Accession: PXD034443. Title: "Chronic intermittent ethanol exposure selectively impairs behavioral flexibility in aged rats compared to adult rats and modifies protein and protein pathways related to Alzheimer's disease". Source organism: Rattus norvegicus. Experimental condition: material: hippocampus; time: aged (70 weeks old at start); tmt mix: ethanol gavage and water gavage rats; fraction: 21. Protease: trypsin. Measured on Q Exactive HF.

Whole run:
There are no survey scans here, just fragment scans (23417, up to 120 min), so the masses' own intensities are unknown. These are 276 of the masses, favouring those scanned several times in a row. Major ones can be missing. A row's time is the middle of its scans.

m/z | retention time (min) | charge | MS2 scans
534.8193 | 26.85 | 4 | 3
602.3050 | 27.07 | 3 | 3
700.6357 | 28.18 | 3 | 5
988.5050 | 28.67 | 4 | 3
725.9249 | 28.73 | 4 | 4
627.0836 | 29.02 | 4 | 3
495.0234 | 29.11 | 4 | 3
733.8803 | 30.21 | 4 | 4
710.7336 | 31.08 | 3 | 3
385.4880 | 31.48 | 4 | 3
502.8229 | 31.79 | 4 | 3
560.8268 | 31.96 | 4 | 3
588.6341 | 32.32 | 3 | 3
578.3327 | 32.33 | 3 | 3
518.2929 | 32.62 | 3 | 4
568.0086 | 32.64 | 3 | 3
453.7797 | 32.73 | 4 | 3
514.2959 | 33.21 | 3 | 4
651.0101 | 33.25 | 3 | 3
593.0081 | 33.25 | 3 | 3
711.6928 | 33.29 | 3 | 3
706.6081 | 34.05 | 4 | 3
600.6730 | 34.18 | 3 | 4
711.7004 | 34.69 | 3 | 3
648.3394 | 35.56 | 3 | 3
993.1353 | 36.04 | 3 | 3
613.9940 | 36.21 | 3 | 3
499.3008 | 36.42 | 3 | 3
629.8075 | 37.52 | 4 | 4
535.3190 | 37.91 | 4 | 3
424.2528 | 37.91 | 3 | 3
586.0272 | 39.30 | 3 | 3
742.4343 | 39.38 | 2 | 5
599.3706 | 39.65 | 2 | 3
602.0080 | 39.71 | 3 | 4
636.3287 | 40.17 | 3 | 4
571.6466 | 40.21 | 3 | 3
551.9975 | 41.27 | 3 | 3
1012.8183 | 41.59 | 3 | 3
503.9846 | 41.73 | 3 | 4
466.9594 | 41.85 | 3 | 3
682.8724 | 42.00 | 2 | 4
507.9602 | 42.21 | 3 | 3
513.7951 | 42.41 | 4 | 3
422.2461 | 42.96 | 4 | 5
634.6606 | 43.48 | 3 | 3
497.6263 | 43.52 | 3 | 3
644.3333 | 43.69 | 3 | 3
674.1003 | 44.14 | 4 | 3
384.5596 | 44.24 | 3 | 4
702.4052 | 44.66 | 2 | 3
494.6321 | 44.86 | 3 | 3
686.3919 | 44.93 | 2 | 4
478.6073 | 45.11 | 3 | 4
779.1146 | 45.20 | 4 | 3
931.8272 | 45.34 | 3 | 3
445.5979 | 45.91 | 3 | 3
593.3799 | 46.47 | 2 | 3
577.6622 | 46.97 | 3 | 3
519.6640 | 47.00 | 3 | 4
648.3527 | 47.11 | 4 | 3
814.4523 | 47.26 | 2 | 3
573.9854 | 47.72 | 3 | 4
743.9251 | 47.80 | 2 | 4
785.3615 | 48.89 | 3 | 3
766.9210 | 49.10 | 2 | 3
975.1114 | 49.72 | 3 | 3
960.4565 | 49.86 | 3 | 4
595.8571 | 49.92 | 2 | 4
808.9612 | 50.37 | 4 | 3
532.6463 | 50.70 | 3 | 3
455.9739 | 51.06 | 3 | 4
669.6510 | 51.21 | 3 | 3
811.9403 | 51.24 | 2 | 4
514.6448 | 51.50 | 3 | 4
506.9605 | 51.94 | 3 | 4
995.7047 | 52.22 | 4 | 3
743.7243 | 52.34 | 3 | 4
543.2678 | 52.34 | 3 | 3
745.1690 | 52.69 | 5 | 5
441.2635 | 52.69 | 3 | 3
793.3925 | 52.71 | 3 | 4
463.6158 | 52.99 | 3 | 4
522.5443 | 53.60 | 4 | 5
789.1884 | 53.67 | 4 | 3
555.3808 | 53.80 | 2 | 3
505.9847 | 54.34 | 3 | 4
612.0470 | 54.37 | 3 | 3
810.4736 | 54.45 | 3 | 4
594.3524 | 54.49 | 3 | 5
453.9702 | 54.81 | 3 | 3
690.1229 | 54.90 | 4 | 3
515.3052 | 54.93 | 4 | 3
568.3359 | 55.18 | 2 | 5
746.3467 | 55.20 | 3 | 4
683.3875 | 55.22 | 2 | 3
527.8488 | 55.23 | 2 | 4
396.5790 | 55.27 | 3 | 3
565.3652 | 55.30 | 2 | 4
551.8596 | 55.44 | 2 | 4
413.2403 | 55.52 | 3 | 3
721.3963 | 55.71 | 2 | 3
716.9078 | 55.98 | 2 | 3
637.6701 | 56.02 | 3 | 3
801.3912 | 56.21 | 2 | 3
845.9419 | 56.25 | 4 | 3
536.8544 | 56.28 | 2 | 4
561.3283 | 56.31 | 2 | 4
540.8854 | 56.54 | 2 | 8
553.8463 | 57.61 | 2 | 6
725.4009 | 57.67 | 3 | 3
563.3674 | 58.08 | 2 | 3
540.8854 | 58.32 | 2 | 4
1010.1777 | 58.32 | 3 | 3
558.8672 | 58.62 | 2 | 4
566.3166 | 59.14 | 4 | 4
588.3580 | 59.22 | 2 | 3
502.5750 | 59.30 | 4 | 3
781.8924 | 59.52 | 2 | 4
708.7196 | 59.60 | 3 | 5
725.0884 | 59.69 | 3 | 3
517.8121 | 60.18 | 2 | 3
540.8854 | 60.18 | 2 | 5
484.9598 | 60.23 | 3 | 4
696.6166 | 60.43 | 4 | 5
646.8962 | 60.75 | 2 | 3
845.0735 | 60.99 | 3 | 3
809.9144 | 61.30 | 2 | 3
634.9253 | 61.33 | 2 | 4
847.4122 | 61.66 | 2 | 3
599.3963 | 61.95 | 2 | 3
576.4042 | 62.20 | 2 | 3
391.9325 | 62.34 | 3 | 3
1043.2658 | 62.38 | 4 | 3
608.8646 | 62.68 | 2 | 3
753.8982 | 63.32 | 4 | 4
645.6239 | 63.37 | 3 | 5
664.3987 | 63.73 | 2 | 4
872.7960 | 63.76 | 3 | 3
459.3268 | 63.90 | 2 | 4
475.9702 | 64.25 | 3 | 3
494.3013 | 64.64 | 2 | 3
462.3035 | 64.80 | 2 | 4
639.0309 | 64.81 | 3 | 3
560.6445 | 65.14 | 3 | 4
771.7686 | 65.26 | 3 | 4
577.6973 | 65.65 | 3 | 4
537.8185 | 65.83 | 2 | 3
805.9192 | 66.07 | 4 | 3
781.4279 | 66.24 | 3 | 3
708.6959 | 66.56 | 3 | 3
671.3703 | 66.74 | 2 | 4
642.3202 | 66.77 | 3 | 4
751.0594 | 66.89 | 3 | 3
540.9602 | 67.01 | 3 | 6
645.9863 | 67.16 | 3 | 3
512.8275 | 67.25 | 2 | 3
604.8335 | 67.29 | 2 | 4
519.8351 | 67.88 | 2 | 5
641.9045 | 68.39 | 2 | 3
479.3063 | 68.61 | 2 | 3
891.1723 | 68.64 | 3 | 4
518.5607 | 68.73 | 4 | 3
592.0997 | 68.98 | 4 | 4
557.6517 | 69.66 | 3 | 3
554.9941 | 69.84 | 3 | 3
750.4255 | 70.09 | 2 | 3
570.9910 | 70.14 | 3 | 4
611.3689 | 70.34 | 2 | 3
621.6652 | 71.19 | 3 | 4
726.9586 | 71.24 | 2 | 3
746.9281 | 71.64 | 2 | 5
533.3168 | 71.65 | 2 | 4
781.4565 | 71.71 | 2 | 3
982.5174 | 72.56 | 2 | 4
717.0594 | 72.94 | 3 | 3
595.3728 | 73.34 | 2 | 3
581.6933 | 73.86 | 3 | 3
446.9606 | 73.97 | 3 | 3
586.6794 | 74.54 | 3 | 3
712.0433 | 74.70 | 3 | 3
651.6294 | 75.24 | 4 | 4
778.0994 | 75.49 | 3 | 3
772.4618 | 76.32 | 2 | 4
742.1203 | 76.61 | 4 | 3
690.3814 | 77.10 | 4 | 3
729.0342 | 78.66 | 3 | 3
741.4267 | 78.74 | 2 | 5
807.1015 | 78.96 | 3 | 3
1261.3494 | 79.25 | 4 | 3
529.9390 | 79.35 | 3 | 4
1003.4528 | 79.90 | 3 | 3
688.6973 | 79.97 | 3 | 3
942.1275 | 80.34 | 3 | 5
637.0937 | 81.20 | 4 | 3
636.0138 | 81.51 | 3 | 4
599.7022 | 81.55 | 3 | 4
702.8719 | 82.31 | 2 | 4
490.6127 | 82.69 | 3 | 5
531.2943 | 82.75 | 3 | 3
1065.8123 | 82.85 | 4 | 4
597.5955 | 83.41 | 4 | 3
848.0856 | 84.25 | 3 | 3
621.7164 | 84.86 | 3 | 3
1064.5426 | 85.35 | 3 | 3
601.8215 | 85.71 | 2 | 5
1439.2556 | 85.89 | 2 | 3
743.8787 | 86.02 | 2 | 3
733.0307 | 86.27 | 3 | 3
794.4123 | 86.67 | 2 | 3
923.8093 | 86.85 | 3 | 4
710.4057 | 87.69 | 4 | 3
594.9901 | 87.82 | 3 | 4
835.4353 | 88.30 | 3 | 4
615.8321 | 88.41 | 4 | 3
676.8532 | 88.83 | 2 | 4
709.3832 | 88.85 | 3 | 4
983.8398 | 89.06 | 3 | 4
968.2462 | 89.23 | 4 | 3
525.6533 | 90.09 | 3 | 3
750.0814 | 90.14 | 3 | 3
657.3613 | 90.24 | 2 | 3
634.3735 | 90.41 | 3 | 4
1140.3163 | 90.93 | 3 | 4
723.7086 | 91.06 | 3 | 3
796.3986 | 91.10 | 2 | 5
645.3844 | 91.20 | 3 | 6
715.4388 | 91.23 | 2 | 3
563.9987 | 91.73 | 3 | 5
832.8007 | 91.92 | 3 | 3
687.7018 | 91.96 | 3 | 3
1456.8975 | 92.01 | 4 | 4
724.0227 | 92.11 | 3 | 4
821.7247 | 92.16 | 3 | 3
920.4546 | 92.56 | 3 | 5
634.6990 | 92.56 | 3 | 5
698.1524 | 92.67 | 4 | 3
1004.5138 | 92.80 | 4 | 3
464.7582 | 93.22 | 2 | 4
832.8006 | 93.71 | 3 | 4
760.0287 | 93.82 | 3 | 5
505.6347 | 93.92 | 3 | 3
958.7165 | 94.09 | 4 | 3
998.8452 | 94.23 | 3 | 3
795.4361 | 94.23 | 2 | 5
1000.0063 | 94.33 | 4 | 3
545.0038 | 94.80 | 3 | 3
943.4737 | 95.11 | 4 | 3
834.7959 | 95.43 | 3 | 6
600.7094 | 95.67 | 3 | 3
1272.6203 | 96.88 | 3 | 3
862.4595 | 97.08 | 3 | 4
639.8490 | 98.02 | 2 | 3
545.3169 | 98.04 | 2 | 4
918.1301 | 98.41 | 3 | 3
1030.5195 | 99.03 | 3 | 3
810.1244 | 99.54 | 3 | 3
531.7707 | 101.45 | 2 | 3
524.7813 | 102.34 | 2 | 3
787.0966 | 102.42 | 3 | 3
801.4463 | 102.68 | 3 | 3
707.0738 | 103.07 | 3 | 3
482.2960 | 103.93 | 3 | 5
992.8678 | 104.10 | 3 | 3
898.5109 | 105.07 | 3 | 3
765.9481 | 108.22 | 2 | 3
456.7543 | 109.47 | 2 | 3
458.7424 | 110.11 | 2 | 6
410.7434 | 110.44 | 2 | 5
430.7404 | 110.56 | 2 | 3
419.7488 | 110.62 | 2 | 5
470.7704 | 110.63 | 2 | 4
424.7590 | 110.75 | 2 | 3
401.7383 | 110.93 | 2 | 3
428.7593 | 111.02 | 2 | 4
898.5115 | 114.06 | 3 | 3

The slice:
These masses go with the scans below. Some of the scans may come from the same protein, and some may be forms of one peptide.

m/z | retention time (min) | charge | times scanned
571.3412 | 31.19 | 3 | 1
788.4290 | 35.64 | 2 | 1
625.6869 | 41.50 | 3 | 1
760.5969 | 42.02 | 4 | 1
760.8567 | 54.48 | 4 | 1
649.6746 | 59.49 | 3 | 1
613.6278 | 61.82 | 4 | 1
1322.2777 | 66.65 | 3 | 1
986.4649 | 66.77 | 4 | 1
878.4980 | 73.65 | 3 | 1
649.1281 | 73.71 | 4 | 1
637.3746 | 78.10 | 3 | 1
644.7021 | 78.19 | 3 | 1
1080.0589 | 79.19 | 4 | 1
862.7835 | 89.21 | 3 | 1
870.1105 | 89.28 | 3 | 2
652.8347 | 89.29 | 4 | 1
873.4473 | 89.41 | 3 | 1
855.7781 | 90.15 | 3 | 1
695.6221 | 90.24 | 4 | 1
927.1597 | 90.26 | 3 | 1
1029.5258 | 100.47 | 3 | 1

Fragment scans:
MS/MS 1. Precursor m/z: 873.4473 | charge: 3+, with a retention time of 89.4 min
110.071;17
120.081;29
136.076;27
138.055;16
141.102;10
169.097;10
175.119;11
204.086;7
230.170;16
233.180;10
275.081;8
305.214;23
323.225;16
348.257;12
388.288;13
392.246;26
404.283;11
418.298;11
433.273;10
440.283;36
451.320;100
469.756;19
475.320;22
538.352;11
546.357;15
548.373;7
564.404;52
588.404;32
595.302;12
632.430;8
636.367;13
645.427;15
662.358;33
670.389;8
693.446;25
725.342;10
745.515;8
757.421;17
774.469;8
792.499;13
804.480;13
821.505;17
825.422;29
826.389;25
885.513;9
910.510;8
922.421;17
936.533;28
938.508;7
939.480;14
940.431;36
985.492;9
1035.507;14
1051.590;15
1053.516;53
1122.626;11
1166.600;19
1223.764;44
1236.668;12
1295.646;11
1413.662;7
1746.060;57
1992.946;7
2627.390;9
Proposed sequence: [TMTpro]-SW[Dioxidation]DTNLIEC[Carbamidomethyl]NLDQELK[TMTpro] (prob. 90%)
From: Microtubule-associated protein 1B (Map1b, P15205)
Labelled peaks: 451.320 y1 | 1053.516 b6 | 564.404 y2 | 940.431 b5 | 936.533 y5 | 392.246 b1 | 826.389 b4 | 693.446 y3 | 305.214 intact tag | 1166.600 b7 | 821.505 y4 | 922.421 b5-H2O | 1035.507 b6-H2O | 804.480 y4-NH3 | 1295.646 b8 | 725.342 b3

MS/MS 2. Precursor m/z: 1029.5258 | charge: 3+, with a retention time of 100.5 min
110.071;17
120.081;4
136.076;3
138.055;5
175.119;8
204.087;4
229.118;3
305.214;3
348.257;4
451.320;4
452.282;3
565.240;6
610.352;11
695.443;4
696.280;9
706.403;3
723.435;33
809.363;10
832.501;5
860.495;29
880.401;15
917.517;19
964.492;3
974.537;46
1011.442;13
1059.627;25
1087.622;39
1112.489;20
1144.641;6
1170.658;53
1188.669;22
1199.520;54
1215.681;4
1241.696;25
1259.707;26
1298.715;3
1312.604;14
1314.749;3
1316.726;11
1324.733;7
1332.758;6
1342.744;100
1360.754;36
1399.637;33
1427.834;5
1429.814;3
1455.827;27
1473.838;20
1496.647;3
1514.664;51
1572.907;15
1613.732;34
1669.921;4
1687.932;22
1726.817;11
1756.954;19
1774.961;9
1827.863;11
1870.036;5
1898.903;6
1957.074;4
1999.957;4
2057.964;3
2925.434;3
Proposed sequence: [TMTpro]-FGTLHGGLTATLVDSISTMALMC[Carbamidomethyl]TER (prob. 99%)
From: Acyl-coenzyme A thioesterase 13 (Acot13, A6KLF5)
Labelled peaks: 1342.744 b11-H2O | 1199.520 y10 | 1170.658 b9-H2O | 1514.664 y13 | 974.537 b7 | 1087.622 b8 | 1360.754 b11 | 1613.732 y14 | 723.435 b4 | 1399.637 y12 | 860.495 b5 | 1455.827 b12-H2O | 1259.707 b10 | 1241.696 b10-H2O | 1059.627 a8 | 1188.669 b9 | 1687.932 b14 | 1473.838 b12 | 1112.489 y9 | 1756.954 b15-H2O | 917.517 b6 | 110.071 imm(H) | 880.401 y7 | 1572.907 b13 | 1312.604 y11 | 1011.442 y8 | 1726.817 y15 | 1827.863 y16 | 610.352 b3 | 809.363 y6 | 696.280 y5 | 1774.961 b15 | 175.119 y1 | 1898.903 y17 | 1332.758 a11 | 565.240 y4 | 1870.036 b16-H2O | 832.501 a5 | 1999.957 y18 | 695.443 a4 | 1669.921 b14-H2O | 120.081 imm(F) | 1957.074 b17-H2O | 305.214 intact tag | 1496.647 y13-H2O | 452.282 b1

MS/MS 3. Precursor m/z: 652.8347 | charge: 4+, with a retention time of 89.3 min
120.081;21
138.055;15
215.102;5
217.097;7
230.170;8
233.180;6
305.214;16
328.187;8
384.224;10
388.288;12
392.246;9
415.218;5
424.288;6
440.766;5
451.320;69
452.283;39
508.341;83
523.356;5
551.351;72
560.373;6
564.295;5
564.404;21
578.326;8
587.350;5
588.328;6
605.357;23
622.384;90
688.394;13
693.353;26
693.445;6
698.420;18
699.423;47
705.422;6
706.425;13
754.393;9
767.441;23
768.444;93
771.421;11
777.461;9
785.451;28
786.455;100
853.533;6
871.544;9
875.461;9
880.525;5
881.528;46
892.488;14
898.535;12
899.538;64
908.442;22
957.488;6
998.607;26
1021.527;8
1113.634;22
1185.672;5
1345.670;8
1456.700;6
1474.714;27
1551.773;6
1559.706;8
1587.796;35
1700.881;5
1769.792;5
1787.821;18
Compared with scan 1, the neutral mass is about 10.01 Da lighter. Recurring here: scan 1's b1, y1, y2 and y3.
Proposed sequence: [TMTpro]-SWDTNLIEC[Carbamidomethyl]NLDQELK[TMTpro], carrying a sodium ion in place of a proton (+21.982 Da) at an undetermined site (prob. 90%)
From: Microtubule-associated protein 1B (Map1b, P15205)
Labelled peaks: 451.320 y1 | 1587.796 y10 | 1474.714 y9 | 693.353 b3 | 908.442 b5 | 564.404 y2 | 1787.821 b12 | 305.214 intact tag | 392.246 b1 | 578.326 b2 | 1021.527 b6 | 1559.706 b10 | 693.445 y3 | 1456.700 y9-H2O | 1700.881 y11

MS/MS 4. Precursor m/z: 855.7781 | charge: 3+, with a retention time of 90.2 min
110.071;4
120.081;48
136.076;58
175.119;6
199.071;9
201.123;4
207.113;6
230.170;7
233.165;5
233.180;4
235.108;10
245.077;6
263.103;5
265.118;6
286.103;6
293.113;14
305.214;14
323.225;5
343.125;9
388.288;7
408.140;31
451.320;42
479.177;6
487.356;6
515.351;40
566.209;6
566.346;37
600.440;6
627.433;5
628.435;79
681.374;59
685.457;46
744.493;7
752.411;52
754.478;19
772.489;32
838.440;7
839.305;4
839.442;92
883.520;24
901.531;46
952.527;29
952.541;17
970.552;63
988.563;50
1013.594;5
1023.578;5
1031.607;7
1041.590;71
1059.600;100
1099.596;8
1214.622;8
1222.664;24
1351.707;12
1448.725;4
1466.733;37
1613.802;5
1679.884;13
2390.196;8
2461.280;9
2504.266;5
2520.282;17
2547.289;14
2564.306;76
Proposed sequence: [TMTpro]-PLIGSESAYEDFLSADDK[TMTpro] (prob. 99%)
From: Microtubule-associated protein 1B (Map1b, P15205)
Labelled peaks: 1059.600 b8 | 839.442 y5 | 628.435 b3 | 1041.590 b8-H2O | 970.552 b7-H2O | 681.374 y3 | 136.076 imm(Y) | 752.411 y4 | 988.563 b7 | 120.081 imm(F) | 901.531 b6 | 685.457 b4 | 451.320 y1 | 515.351 b2 | 566.346 y2 | 1466.733 b11 | 772.489 b5 | 408.140 internal YED | 952.527 y6 | 883.520 b6-H2O | 1222.664 b9 | 754.478 b5-H2O | 293.113 internal YE | 305.214 intact tag | 1351.707 b10 | 235.108 internal AY | 1214.622 y8 | 1099.596 y7 | 1031.607 a8 | 744.493 a5 | 600.440 a3 | 487.356 a2 | 245.077 internal ED | 207.113 internal AY-CO | 265.118 internal YE-CO | 479.177 internal AYED | 263.103 internal DF | 1613.802 b12 | 201.123 internal LS | 1448.725 b11-H2O

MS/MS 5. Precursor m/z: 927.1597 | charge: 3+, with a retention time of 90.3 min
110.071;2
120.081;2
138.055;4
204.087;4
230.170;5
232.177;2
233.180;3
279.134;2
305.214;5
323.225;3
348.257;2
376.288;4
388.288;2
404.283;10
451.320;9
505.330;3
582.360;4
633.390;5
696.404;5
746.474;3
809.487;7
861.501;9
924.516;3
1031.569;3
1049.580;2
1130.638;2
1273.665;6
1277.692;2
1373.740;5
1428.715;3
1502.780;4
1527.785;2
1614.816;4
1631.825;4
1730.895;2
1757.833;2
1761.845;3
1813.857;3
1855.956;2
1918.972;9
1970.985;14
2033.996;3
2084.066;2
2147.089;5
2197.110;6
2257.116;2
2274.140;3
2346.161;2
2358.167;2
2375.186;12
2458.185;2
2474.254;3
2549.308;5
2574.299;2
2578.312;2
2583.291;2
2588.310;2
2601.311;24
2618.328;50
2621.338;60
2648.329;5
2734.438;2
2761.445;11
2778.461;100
Proposed sequence: [TMTpro]-VTQLDSTVEEVSLQDINMK[TMTpro] with a sodium ion in place of a proton (+21.982 Da); the site is not settled (prob. 90%)
From: Wiskott-Aldrich syndrome protein family member (Wasf3, M0R7F3)
Labelled peaks: 1970.985 b15 | 404.283 b1 | 1918.972 y14 | 861.501 b5 | 451.320 y1 | 809.487 y4 | 305.214 intact tag | 696.404 y3 | 633.390 b3 | 2147.089 y16 | 1631.825 y11 | 1614.816 b12 | 1502.780 y10 | 376.288 a1 | 582.360 y2 | 2033.996 y15 | 1428.715 b10 | 746.474 b4 | 1031.569 b7-H2O | 924.516 y5 | 505.330 b2 | 1855.956 b14 | 1527.785 b11 | 2084.066 b16 | 1277.692 b9 | 1049.580 b7 | 2257.116 y17-H2O | 1730.895 y12 | 2358.167 y18-H2O | 1130.638 b8-H2O

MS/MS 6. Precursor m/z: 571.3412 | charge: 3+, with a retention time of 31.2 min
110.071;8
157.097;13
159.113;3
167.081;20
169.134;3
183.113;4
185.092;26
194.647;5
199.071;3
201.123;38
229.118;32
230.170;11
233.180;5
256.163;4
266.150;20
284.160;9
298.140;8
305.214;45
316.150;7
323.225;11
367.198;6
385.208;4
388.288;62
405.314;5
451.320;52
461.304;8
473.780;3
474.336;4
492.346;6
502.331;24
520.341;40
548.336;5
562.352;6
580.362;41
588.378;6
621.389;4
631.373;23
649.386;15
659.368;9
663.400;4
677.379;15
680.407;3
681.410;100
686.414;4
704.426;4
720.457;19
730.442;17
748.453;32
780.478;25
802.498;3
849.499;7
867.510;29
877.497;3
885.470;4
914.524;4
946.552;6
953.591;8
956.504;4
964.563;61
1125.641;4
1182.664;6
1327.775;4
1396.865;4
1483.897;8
Proposed sequence: VESK[TMTpro]PSVTEK[TMTpro] (prob. 99%)
From: Microtubule-associated protein 1B (Map1b, P15205)
Labelled peaks: 681.410 y3 | 964.563 y6 | 451.320 y1 | 305.214 intact tag | 580.362 y2 | 520.341 internal SK[TMTpro] | 201.123 a2 | 229.118 b2 | 748.453 b4 | 867.510 y5 | 185.092 internal PS | 780.478 y4 | 502.331 internal SK[TMTpro]-H2O | 631.373 internal ESK[TMTpro]-H2O | 266.150 internal PSV-H2O | 167.081 internal PS-H2O | 720.457 a4 | 730.442 b4-H2O | 649.386 internal ESK[TMTpro] | 157.097 internal PS-CO | 284.160 internal PSV | 298.140 b3-H2O | 1483.897 y8 | 849.499 y5-H2O | 316.150 b3 | 492.346 internal SK[TMTpro]-CO | 562.352 y2-H2O | 946.552 y6-H2O | 663.400 y3-H2O | 1396.865 y7 | 914.524 b6-H2O | 704.426 internal SK[TMTpro]PS | 385.208 internal PSVT | 473.780 y6-H2O 2+

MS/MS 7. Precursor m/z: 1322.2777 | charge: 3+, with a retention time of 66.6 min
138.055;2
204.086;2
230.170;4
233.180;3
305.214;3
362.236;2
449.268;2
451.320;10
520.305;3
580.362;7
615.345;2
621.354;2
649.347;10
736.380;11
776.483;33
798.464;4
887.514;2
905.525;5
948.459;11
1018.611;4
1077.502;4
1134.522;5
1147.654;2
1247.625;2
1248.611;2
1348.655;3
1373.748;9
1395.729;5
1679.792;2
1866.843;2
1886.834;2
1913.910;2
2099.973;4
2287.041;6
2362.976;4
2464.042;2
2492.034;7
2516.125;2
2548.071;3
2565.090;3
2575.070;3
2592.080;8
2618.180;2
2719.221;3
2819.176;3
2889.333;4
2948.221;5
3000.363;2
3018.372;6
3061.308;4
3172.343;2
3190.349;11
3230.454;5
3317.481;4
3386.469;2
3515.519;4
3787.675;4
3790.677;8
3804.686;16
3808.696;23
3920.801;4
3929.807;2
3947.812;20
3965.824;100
Proposed sequence: [TMTpro]-GSAESPDEGITTTEGEGEC[Carbamidomethyl]EQTPEELEPVEK[TMTpro] and a sodium ion in place of a proton (+21.982 Da), position not fixed by the fragments (prob. 90%)
From: Microtubule-associated protein 1B (Map1b, P15205)
Labelled peaks: 776.483 y4 | 948.459 b7 | 736.380 b5 | 451.320 y1 | 649.347 b4 | 1373.748 y9 | 2592.080 b22 | 580.362 y2 | 905.525 y5 | 1134.522 b9 | 1077.502 b8 | 2099.973 y15 | 1018.611 y6 | 2362.976 b20 | 305.214 intact tag | 520.305 b3 | 1348.655 b11 | 2575.070 b22-NH3 | 887.514 y5-H2O | 362.236 b1 | 1147.654 y7 | 449.268 b2 | 3172.343 b27-NH3 | 1913.910 y13 | 1679.792 b14 | 2516.125 y19 | 621.354 a4 | 3000.363 y24-NH3

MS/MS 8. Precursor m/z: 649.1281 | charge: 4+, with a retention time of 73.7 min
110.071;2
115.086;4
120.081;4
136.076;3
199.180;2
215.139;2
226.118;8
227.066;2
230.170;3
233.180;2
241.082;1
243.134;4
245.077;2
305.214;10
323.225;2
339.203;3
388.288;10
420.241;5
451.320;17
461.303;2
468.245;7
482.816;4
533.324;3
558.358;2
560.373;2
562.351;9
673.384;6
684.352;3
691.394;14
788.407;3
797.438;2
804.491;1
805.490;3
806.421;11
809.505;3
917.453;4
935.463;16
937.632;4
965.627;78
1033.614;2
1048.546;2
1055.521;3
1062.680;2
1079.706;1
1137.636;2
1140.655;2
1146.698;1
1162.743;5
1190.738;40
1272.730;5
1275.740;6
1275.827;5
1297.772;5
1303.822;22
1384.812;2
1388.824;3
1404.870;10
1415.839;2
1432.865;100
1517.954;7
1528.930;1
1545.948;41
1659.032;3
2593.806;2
Proposed sequence: [TMTpro]-DIK[TMTpro]PQLELIEDEE[Dehydrated]K[TMTpro] (prob. 70%) or [TMTpro]-DIK[TMTpro]PQLELIEDE[Dehydrated]EK[TMTpro] (prob. 20%)
These differ only in where the modification sits.
From: Microtubule-associated protein 1B (Map1b, P15205)
Labelled peaks for the first candidate: 1432.865 b7 | 965.627 b3 | 1545.948 b8 | 1190.738 b5 | 1303.822 b6 | 451.320 y1 | 935.463 y5 | 691.394 y3 | 806.421 y4 | 1404.870 a7 | 305.214 intact tag | 562.351 y2 | 226.118 internal PQ | 468.245 internal PQLE | 1517.954 a8 | 673.384 y3-H2O | 1275.827 a6 | 420.241 b1 | 1162.743 a5 | 917.453 y5-H2O | 937.632 a3 | 243.134 internal LE | 1659.032 b9 | 339.203 internal PQL | 533.324 b2 | 788.407 y4-H2O | 1048.546 y6 | 215.139 internal LE-CO | 1415.839 b7-NH3 | 1062.680 b4 | 227.066 internal ED-H2O | 245.077 internal ED | 1528.930 b8-NH3 | 241.082 internal EE[Dehydrated]

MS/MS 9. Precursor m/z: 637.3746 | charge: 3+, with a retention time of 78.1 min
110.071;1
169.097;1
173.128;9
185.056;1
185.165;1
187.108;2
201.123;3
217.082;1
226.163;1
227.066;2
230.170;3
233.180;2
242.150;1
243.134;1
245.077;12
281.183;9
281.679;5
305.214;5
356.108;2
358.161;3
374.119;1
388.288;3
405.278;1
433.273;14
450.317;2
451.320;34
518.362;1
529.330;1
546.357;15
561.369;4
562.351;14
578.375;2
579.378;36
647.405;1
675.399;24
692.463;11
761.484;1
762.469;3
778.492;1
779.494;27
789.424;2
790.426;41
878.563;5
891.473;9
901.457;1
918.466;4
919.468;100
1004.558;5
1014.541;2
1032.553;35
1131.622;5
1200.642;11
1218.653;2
Proposed sequence: [TMTpro]-QLEDELVSLQK[TMTpro] (prob. 99%)
From: Tropomyosin alpha-1 chain (Tpm1, P04692)
Labelled peaks: 919.468 b5 | 790.426 b4 | 579.378 y2 | 1032.553 b6 | 451.320 y1 | 779.494 y4 | 675.399 b3 | 546.357 b2 | 433.273 b1 | 562.351 y2-NH3 | 245.077 internal ED | 1200.642 b8-H2O | 692.463 y3 | 173.128 internal SL-CO | 891.473 a5 | 1004.558 a6 | 281.679 y2-NH3 2+ | 305.214 intact tag | 1131.622 b7 | 878.563 y5 | 561.369 y2-H2O | 358.161 internal LED | 762.469 y4-NH3 | 201.123 internal SL | 1218.653 b8 | 187.108 internal VS | 227.066 internal ED-H2O | 1014.541 b6-H2O | 356.108 internal EDE-H2O | 901.457 b5-H2O | 761.484 y4-H2O | 647.405 a3 | 529.330 b2-NH3 | 242.150 internal LQ | 374.119 internal EDE | 226.163 y1 2+ | 243.134 internal LE | 217.082 internal ED-CO | 518.362 a2 | 169.097 internal VS-H2O | 405.278 a1

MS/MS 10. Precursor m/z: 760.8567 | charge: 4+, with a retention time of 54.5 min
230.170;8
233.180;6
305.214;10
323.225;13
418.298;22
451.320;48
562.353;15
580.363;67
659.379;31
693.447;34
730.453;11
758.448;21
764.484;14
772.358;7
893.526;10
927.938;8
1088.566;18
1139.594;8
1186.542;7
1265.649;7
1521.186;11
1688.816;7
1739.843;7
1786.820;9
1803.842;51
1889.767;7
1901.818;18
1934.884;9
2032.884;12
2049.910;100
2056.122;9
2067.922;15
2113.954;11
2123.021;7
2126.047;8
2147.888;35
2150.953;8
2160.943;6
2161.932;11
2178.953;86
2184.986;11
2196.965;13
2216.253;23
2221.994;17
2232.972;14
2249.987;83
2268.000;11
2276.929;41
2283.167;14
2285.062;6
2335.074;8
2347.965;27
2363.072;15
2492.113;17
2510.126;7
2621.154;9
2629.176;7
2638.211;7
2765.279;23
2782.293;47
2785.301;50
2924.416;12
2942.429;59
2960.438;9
Proposed sequence: [TMTpro]-RES[Phospho]VASGDDRAEEDMDEALEK[TMTpro] (prob. 30%) or [TMTpro]-RESVAS[Phospho]GDDRAEEDMDEALEK[TMTpro] (prob. 15%)
These differ only in where the modification sits.
From: Microtubule-associated protein 1B (Map1b, P15205), if the peptide is right
Labelled peaks for the first candidate: 2049.910 b16-H3PO4 | 2178.953 b17-H3PO4 | 2249.987 b18-H3PO4 | 580.363 y2 | 1803.842 b14-H3PO4 | 451.320 y1 | 2276.929 b17 | 2147.888 b16 | 693.447 y3 | 659.379 b3-H3PO4 | 2347.965 b18 | 758.448 b4-H3PO4 | 1088.566 b8-H3PO4 | 1901.818 b14 | 2492.113 b20-H3PO4 | 562.353 y2-H2O | 2363.072 b19-H3PO4 | 764.484 y4 | 2113.954 y16 | 2184.986 y17 | 893.526 y5 | 305.214 intact tag | 1934.884 b15-H3PO4 | 927.938 y13 2+ | 1139.594 y7 | 1186.542 b8 | 1739.843 y12 | 1688.816 b13-H3PO4

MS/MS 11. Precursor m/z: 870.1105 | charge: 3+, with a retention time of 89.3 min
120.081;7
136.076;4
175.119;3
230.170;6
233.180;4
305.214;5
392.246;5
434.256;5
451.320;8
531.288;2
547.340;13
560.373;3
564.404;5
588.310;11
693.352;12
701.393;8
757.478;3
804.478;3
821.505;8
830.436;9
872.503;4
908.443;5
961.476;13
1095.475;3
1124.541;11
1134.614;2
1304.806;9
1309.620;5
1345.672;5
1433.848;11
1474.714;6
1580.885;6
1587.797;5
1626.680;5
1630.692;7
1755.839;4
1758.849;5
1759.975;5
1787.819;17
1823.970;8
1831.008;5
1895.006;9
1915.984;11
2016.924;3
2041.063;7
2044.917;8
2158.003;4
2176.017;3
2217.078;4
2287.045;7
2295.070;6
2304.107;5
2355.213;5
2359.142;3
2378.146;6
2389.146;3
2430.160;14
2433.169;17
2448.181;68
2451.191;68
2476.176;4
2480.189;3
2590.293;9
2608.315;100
Same neutral mass as scan 3, at another charge and at about the same time. A modification may sit on another residue here, which would move the fragments between the two sites. Shared peaks include that scan's b1, b3, b5, b12, y1, y2, y9 and y10.
Proposed sequence: [TMTpro]-SWDTNLIEC[Carbamidomethyl]NLDQELK[TMTpro] plus a sodium ion in place of a proton (+21.982 Da), site not determined (prob. 90%)
From: Microtubule-associated protein 1B (Map1b, P15205)
Labelled peaks: 2608.315 p | 1787.819 b12 | 693.352 b3 | 1915.984 y13 | 2044.917 b14 | 451.320 y1 | 821.505 y4 | 1474.714 y9 | 908.443 b5 | 1345.672 y8 | 392.246 b1 | 1587.797 y10 | 564.404 y2 | 305.214 intact tag | 2158.003 b15 | 2217.078 y15 | 804.478 y4-NH3 | 2016.924 a14 | 1134.614 b7

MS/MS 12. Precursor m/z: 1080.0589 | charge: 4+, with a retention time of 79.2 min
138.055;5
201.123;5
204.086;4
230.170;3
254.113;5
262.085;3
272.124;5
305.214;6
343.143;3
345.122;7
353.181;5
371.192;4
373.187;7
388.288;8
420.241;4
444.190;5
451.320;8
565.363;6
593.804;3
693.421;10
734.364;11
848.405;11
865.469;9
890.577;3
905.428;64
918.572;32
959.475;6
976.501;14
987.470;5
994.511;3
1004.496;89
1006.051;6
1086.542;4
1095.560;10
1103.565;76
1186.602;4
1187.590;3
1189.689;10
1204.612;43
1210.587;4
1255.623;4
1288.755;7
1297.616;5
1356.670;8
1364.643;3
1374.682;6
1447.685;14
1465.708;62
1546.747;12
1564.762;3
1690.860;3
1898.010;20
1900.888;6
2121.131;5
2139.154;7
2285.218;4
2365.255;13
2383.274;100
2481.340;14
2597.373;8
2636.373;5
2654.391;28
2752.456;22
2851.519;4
Proposed sequence: [TMTpro]-DQGENGVVTC[Carbamidomethyl]TVVGDVPFQLK[TMTpro]PASDTEGDQNK[TMTpro] (prob. 99%)
From: Protocadherin 7 (Pcdh7, A0A8I6AB03)
Labelled peaks: 2383.274 y16 | 1004.496 b7 | 1103.565 b8 | 905.428 b6 | 1204.612 b9 | 918.572 internal PFQLK[TMTpro] | 2654.391 y19 | 1898.010 y12 | 1447.685 b11-H2O | 976.501 y6-H2O | 2365.255 y16-H2O | 1546.747 b12-H2O | 734.364 b4 | 848.405 b5 | 693.421 y3 | 1095.560 y7 | 865.469 y5 | 451.320 y1 | 2597.373 y18 | 2139.154 y14 | 373.187 internal PFQ | 1006.051 y13 2+ | 565.363 y2 | 305.214 intact tag | 272.124 internal VGD | 1297.616 y9 | 201.123 internal VT | 987.470 b7-NH3 | 2121.131 y14-H2O | 2636.373 y19-H2O | 1086.542 b8-NH3 | 1186.602 b9-H2O | 420.241 b1 | 371.192 internal VVGD | 1210.587 y8 | 1187.590 b9-NH3 | 1564.762 b12 | 262.085 internal TC[Carbamidomethyl] | 1364.643 b10 | 994.511 y6

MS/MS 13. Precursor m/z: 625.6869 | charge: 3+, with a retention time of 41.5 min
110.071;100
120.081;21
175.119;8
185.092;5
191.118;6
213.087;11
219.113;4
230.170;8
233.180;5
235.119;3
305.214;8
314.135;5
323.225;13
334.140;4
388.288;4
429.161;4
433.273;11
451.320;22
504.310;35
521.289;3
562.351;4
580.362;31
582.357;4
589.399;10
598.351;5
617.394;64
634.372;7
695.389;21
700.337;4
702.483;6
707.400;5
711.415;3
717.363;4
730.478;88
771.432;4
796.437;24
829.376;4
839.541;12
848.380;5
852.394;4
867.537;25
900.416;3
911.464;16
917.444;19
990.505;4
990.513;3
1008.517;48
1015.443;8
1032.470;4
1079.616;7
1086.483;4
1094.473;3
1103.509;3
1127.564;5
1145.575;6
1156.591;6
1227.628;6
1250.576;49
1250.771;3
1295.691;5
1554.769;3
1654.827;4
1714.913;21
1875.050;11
Proposed sequence: [TMTpro]-QAILHPDTN[Deamidated]EK[TMTpro] (prob. 99%)
From: Sideroflexin-5 (Sfxn5, Q8CFD0)
Labelled peaks: 110.071 imm(H) | 730.478 b4 | 617.394 b3 | 1008.517 y6 | 504.310 b2 | 580.362 y2 | 867.537 b5 | 796.437 y4 | 451.320 y1 | 695.389 y3 | 911.464 y5 | 839.541 a5 | 213.087 internal PD | 1875.050 p | 433.273 b1 | 589.399 a3 | 305.214 intact tag | 1079.616 b7 | 1145.575 y7 | 702.483 a4 | 1295.691 b9 | 1127.564 y7-H2O | 185.092 internal PD-CO | 314.135 internal PDT | 429.161 internal PDTN[Deamidated] | 562.351 y2-H2O | 990.505 y6-H2O | 235.119 internal HP

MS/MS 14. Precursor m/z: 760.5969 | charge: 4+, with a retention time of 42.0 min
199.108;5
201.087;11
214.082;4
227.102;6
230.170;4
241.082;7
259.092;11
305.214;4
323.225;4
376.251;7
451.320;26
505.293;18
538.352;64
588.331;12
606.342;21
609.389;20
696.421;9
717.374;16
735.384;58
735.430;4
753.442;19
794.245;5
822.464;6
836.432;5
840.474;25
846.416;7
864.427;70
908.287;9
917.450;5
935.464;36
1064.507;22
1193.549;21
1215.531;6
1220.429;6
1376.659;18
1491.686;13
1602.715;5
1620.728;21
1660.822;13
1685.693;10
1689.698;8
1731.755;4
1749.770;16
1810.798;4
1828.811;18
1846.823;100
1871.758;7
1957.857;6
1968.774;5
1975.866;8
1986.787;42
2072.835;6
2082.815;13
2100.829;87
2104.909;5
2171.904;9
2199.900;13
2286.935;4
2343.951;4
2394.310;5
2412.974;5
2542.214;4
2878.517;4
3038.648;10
Proposed sequence: no peptide assigned

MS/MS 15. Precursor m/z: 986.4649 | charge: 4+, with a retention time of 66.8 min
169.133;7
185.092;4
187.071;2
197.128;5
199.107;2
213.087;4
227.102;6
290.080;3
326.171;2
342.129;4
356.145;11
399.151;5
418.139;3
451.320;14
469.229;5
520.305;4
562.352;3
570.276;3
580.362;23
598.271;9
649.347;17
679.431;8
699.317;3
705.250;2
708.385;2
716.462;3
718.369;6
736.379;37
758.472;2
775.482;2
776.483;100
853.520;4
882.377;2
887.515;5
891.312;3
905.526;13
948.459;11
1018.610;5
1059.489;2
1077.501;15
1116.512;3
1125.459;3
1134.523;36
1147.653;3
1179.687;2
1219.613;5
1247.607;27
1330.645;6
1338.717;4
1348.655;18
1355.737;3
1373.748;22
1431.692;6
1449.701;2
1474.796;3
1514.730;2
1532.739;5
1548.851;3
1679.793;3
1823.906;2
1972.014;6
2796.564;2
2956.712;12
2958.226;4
Against scan 7, the neutral mass is about 21.98 Da lighter. Shared peaks include scan 7's b14, y1, y2, y4, y5, y6, y7 and y9.
Proposed sequence: [TMTpro]-GSAESPDEGITTTEGEGEC[Carbamidomethyl]EQTPEELEPVEK[TMTpro] (prob. 99%)
From: Microtubule-associated protein 1B (Map1b, P15205)
Labelled peaks: 776.483 y4 | 736.379 b5 | 1134.523 b9 | 1247.607 b10 | 580.362 y2 | 1373.748 y9 | 1348.655 b11 | 649.347 b4 | 1077.501 b8 | 451.320 y1 | 905.526 y5 | 356.145 internal PEE | 948.459 b7 | 598.271 internal PEELE | 679.431 y3 | 169.133 internal PV-CO | 718.369 b5-H2O | 1431.692 b12-H2O | 227.102 internal PE | 1330.645 b11-H2O | 1018.610 y6 | 399.151 internal PDEG | 469.229 internal PEEL | 887.515 y5-H2O | 1532.739 b13-H2O | 197.128 internal PV | 1219.613 a10 | 342.129 internal PDE | 213.087 internal PD | 520.305 b3 | 185.092 internal SP | 1116.512 b9-H2O | 418.139 internal C[Carbamidomethyl]EQ | 290.080 internal EC[Carbamidomethyl] | 1355.737 y9-H2O | 562.352 y2-H2O | 1474.796 y10 | 1147.653 y7 | 1679.793 b14 | 1449.701 b12 | 1059.489 b8-H2O | 758.472 y4-H2O | 199.107 internal TP | 187.071 internal EG | 326.171 internal EPV | 708.385 a5

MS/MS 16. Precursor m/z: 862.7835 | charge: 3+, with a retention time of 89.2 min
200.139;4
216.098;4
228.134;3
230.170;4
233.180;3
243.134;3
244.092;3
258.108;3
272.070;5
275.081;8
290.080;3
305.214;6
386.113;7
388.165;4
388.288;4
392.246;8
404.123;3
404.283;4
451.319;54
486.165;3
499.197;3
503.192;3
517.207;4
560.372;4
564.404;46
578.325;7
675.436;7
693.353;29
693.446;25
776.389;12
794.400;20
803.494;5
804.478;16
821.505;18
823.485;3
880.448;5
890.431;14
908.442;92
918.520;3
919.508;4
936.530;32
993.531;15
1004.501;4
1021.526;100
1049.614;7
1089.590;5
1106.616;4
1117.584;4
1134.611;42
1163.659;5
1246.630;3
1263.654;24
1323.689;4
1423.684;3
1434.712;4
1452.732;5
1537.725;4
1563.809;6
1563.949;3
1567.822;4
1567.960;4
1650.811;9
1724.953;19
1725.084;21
Against scan 11, the neutral mass is about 21.98 Da lighter. Shared peaks include that scan's b1, b3, b5, b7, y1, y2 and y4. Shifted by that mass: that scan's y8 to 1323.689, y9 to 1452.732.
Proposed sequence: [TMTpro]-SWDTNLIEC[Carbamidomethyl]NLDQELK[TMTpro] (prob. 99%)
From: Microtubule-associated protein 1B (Map1b, P15205)
Labelled peaks: 1021.526 b6 | 908.442 b5 | 451.319 y1 | 564.404 y2 | 1134.611 b7 | 936.530 y5 | 693.353 b3 | 693.446 y3 | 1263.654 b8 | 794.400 b4 | 821.505 y4 | 804.478 y4-NH3 | 993.531 a6 | 890.431 b5-H2O | 776.389 b4-H2O | 1650.811 b11 | 275.081 internal C[Carbamidomethyl]N | 392.246 b1 | 1049.614 y6 | 578.325 b2 | 675.436 y3-H2O | 386.113 internal EC[Carbamidomethyl]N-H2O | 305.214 intact tag | 880.448 a5 | 1163.659 y7 | 803.494 y4-H2O | 1452.732 y9 | 272.070 internal EC[Carbamidomethyl]-H2O | 1323.689 y8 | 1106.616 a7 | 1117.584 b7-NH3 | 388.165 internal C[Carbamidomethyl]NL | 200.139 internal NL-CO | 1004.501 b6-NH3 | 1434.712 y9-H2O | 216.098 internal TN | 919.508 y5-NH3 | 517.207 internal WDTN | 1537.725 b10 | 228.134 internal NL | 290.080 internal EC[Carbamidomethyl] | 1246.630 b8-NH3 | 503.192 internal C[Carbamidomethyl]NLD | 404.123 internal EC[Carbamidomethyl]N | 1423.684 b9 | 243.134 internal IE | 244.092 internal DQ | 258.108 internal QE | 918.520 y5-H2O

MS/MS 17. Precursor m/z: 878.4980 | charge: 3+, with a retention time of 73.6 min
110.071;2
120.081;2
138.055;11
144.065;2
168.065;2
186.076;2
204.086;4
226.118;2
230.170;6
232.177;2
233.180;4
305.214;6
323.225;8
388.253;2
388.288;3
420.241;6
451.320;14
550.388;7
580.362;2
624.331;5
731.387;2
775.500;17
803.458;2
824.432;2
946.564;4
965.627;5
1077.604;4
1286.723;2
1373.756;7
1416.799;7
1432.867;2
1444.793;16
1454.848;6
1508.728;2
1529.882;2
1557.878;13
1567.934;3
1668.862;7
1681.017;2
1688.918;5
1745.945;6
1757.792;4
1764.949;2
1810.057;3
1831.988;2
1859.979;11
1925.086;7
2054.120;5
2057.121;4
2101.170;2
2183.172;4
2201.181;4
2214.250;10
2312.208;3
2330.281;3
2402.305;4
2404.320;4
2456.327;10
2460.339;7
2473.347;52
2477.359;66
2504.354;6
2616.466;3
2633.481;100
Proposed sequence: [TMTpro]-DIK[TMTpro]PQLELIEDEEK[TMTpro] with a sodium ion in place of a proton (+21.982 Da); the site is not settled (prob. 40%)
From: Microtubule-associated protein 1B (Map1b, P15205), if the peptide is right
Labelled peaks: 2633.481 p | 451.320 y1 | 2214.250 y13 | 1925.086 b11 | 1668.862 y11 | 305.214 intact tag | 420.241 b1 | 1454.848 b7 | 965.627 b3 | 2054.120 b12 | 2183.172 b13 | 1567.934 b8 | 1810.057 b10 | 824.432 y4 | 580.362 y2 | 1681.017 b9 | 2101.170 y12

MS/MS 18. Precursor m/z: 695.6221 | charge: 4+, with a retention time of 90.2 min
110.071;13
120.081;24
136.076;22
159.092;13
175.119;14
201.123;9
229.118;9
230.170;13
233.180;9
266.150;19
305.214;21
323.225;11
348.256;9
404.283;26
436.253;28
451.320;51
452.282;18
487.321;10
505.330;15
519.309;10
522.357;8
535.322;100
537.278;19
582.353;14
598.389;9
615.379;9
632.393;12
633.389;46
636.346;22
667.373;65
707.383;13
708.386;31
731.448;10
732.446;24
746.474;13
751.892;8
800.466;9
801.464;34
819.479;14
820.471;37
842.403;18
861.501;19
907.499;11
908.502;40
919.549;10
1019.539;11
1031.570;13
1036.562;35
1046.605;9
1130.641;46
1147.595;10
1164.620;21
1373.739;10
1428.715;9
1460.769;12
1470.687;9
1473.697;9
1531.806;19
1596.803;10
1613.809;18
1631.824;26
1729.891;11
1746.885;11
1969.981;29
The same neutral mass as scan 5, at another charge and at about the same time. Recurring here: scan 5's b1, b2, b3, b4, b5, b10, y1 and y11.
Proposed sequence: [TMTpro]-VTQLDSTVEEVSLQDINMK[TMTpro] with a sodium ion in place of a proton (+21.982 Da) (unlocalised) (prob. 90%)
From: Wiskott-Aldrich syndrome protein family member (Wasf3, M0R7F3)
Labelled peaks: 667.373 y9-H2O 2+ | 451.320 y1 | 1130.641 b8-H2O | 633.389 b3 | 404.283 b1 | 1631.824 y11 | 305.214 intact tag | 861.501 b5 | 1613.809 y11-H2O | 505.330 b2 | 746.474 b4 | 1031.570 b7-H2O | 1596.803 b12-H2O | 487.321 b2-H2O | 615.379 b3-H2O | 1428.715 b10 | 751.892 y10 2+

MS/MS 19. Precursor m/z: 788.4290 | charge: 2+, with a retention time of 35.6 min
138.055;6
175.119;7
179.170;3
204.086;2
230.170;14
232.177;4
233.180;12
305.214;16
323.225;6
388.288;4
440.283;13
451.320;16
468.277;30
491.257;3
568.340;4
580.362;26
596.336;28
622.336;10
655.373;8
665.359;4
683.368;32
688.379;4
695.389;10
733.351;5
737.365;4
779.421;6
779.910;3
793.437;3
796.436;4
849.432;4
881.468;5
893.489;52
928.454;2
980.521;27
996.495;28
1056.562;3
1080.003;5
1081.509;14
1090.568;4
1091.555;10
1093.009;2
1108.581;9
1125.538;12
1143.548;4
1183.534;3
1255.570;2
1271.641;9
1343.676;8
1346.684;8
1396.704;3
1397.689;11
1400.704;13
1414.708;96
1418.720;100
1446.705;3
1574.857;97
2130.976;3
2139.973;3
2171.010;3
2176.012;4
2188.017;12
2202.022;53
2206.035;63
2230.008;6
Proposed sequence: [TMTpro]-YQSPTDEK[TMTpro] (prob. 99%)
From: Microtubule-associated protein 1B (Map1b, P15205)
Labelled peaks: 893.489 y5 | 683.368 b3 | 468.277 b1 | 996.495 b6 | 596.336 b2 | 980.521 y6 | 580.362 y2 | 305.214 intact tag | 451.320 y1 | 440.283 a1 | 1125.538 b7 | 695.389 y3 | 1091.555 y7-NH3 | 1108.581 y7 | 655.373 a3 | 779.421 p-H2O 2+ | 881.468 b5 | 1090.568 y7-H2O | 568.340 a2 | 665.359 b3-H2O | 796.436 y4 | 779.910 p-NH3 2+

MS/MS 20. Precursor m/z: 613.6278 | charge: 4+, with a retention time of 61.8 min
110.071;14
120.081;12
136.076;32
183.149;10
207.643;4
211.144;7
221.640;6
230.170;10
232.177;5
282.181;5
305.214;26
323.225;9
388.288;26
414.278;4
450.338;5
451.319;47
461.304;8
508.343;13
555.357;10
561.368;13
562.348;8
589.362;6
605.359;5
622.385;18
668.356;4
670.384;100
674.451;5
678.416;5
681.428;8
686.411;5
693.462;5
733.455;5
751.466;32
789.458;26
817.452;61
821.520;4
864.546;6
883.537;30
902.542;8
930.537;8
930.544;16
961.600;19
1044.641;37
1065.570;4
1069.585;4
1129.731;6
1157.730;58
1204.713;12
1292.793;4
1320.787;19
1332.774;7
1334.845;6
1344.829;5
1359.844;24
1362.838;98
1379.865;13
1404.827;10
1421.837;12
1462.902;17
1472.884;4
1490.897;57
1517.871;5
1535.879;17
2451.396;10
Proposed sequence: [TMTpro]-HLDFLK[TMTpro]QPLATQK[TMTpro] (prob. 99%)
From: Microtubule-associated protein 1B (Map1b, P15205)
Labelled peaks: 670.384 b3 | 1362.838 b6 | 817.452 b4 | 1490.897 b7 | 451.319 y1 | 751.466 y4 | 789.458 a4 | 305.214 intact tag | 961.600 y6 | 1462.902 a7 | 110.071 imm(H) | 561.368 y2-H2O | 120.081 imm(F) | 183.149 internal PL-CO | 555.357 b2 | 562.348 y2-NH3 | 902.542 a5 | 930.537 b5 | 211.144 internal PL | 221.640 b1 2+ | 864.546 y5 | 1334.845 a6 | 282.181 internal PLA | 674.451 internal LK[TMTpro]Q | 693.462 internal FLK[TMTpro] | 733.455 y4-H2O | 1344.829 b6-H2O | 414.278 a1 | 1472.884 b7-H2O | 821.520 internal FLK[TMTpro]Q

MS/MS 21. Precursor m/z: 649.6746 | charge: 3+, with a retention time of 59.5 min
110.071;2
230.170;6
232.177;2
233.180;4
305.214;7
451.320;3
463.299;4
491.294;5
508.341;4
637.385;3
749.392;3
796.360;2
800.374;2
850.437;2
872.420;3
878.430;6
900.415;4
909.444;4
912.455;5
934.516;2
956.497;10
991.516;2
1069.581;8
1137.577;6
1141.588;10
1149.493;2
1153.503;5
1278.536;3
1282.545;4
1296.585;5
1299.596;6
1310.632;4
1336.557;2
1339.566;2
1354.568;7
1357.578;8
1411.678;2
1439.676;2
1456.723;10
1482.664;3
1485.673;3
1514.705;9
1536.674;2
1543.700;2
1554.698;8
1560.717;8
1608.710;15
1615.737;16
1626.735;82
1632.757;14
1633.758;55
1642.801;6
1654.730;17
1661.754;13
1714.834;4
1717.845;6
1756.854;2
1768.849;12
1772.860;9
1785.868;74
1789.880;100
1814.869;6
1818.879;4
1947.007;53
Proposed sequence: unknown

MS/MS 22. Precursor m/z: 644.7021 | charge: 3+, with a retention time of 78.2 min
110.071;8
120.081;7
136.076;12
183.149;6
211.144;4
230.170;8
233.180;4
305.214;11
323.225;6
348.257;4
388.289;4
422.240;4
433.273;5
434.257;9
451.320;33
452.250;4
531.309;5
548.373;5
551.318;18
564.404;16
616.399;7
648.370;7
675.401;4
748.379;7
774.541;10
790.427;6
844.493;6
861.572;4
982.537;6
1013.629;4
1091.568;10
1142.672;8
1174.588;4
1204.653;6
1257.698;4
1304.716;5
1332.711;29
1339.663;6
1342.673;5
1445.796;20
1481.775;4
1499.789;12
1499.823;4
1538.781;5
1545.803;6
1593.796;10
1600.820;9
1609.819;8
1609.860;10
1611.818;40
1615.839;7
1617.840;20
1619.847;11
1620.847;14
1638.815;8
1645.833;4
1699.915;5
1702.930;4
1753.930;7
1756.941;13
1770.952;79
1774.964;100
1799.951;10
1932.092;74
Proposed sequence: unidentified

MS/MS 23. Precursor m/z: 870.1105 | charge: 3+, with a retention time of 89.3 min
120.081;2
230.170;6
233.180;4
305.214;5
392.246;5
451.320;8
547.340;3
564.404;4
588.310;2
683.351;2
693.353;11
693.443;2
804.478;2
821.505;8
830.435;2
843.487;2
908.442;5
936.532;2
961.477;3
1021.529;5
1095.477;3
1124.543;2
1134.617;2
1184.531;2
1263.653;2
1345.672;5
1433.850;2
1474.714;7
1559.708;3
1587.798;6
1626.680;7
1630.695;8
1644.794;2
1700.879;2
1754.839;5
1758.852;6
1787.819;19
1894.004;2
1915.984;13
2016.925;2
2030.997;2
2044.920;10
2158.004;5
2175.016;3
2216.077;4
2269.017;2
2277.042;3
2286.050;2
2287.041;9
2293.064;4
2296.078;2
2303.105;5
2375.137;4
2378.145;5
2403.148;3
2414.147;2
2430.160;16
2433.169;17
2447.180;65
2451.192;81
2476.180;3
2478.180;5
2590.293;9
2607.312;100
Same neutral mass and time as scan 3, whose b6, b10, b12, y2, y3, y9, y10 and y11 are here too. So it is probably the same peptide, although on its own this scan gives no match.
Proposed sequence: unknown

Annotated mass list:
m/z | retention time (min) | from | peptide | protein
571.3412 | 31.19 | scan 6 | VESK[TMTpro]PSVTEK[TMTpro] | Map1b
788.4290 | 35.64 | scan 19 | [TMTpro]-YQSPTDEK[TMTpro] | Map1b
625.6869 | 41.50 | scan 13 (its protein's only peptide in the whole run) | [TMTpro]-QAILHPDTN[Deamidated]EK[TMTpro] | Sfxn5 (rests on one peptide)
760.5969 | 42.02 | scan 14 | not assigned | -
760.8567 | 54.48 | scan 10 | [TMTpro]-RES[Phospho]VASGDDRAEEDMDEALEK[TMTpro] (only a guess) | Map1b, if the peptide is right
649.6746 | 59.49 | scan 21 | not assigned | -
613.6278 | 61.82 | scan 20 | [TMTpro]-HLDFLK[TMTpro]QPLATQK[TMTpro] | Map1b
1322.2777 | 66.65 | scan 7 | [TMTpro]-GSAESPDEGITTTEGEGEC[Carbamidomethyl]EQTPEELEPVEK[TMTpro], carrying a sodium ion in place of a proton (+21.982 Da) at an undetermined site | Map1b
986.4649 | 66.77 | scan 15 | [TMTpro]-GSAESPDEGITTTEGEGEC[Carbamidomethyl]EQTPEELEPVEK[TMTpro] | Map1b
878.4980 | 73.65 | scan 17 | [TMTpro]-DIK[TMTpro]PQLELIEDEEK[TMTpro] with a sodium ion in place of a proton (+21.982 Da) (unlocalised) (only a guess) | Map1b, if the peptide is right
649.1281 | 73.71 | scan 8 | [TMTpro]-DIK[TMTpro]PQLELIEDEE[Dehydrated]K[TMTpro] (site uncertain) | Map1b
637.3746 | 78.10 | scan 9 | [TMTpro]-QLEDELVSLQK[TMTpro] | Tpm1
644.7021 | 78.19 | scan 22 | not assigned | -
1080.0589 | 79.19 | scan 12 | [TMTpro]-DQGENGVVTC[Carbamidomethyl]TVVGDVPFQLK[TMTpro]PASDTEGDQNK[TMTpro] | Pcdh7
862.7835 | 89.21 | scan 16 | [TMTpro]-SWDTNLIEC[Carbamidomethyl]NLDQELK[TMTpro] | Map1b
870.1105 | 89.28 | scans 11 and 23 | [TMTpro]-SWDTNLIEC[Carbamidomethyl]NLDQELK[TMTpro] with a sodium ion in place of a proton (+21.982 Da) (unlocalised) | Map1b
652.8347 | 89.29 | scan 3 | [TMTpro]-SWDTNLIEC[Carbamidomethyl]NLDQELK[TMTpro] with a sodium ion in place of a proton (+21.982 Da); the site is not settled | Map1b
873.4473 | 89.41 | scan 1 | [TMTpro]-SW[Dioxidation]DTNLIEC[Carbamidomethyl]NLDQELK[TMTpro] | Map1b
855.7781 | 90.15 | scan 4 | [TMTpro]-PLIGSESAYEDFLSADDK[TMTpro] | Map1b
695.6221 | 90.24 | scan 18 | [TMTpro]-VTQLDSTVEEVSLQDINMK[TMTpro] with a sodium ion in place of a proton (+21.982 Da); the site is not settled | Wasf3
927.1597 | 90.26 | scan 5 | [TMTpro]-VTQLDSTVEEVSLQDINMK[TMTpro] plus a sodium ion in place of a proton (+21.982 Da), site not determined | Wasf3
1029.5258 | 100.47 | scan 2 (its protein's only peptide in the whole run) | [TMTpro]-FGTLHGGLTATLVDSISTMALMC[Carbamidomethyl]TER | Acot13 (rests on one peptide)

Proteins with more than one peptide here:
- Scans 1, 3, 4, 6, 7, 8, 11, 15, 16, 19 and 20: 7 peptides of Microtubule-associated protein 1B (Map1b, P15205). These scans cover residues 65-80, 507-519, 596-605, 846-859, 880-910, 1330-1337 and 1395-1412 of its 2461 residues. Scans 10 and 17 may belong here too.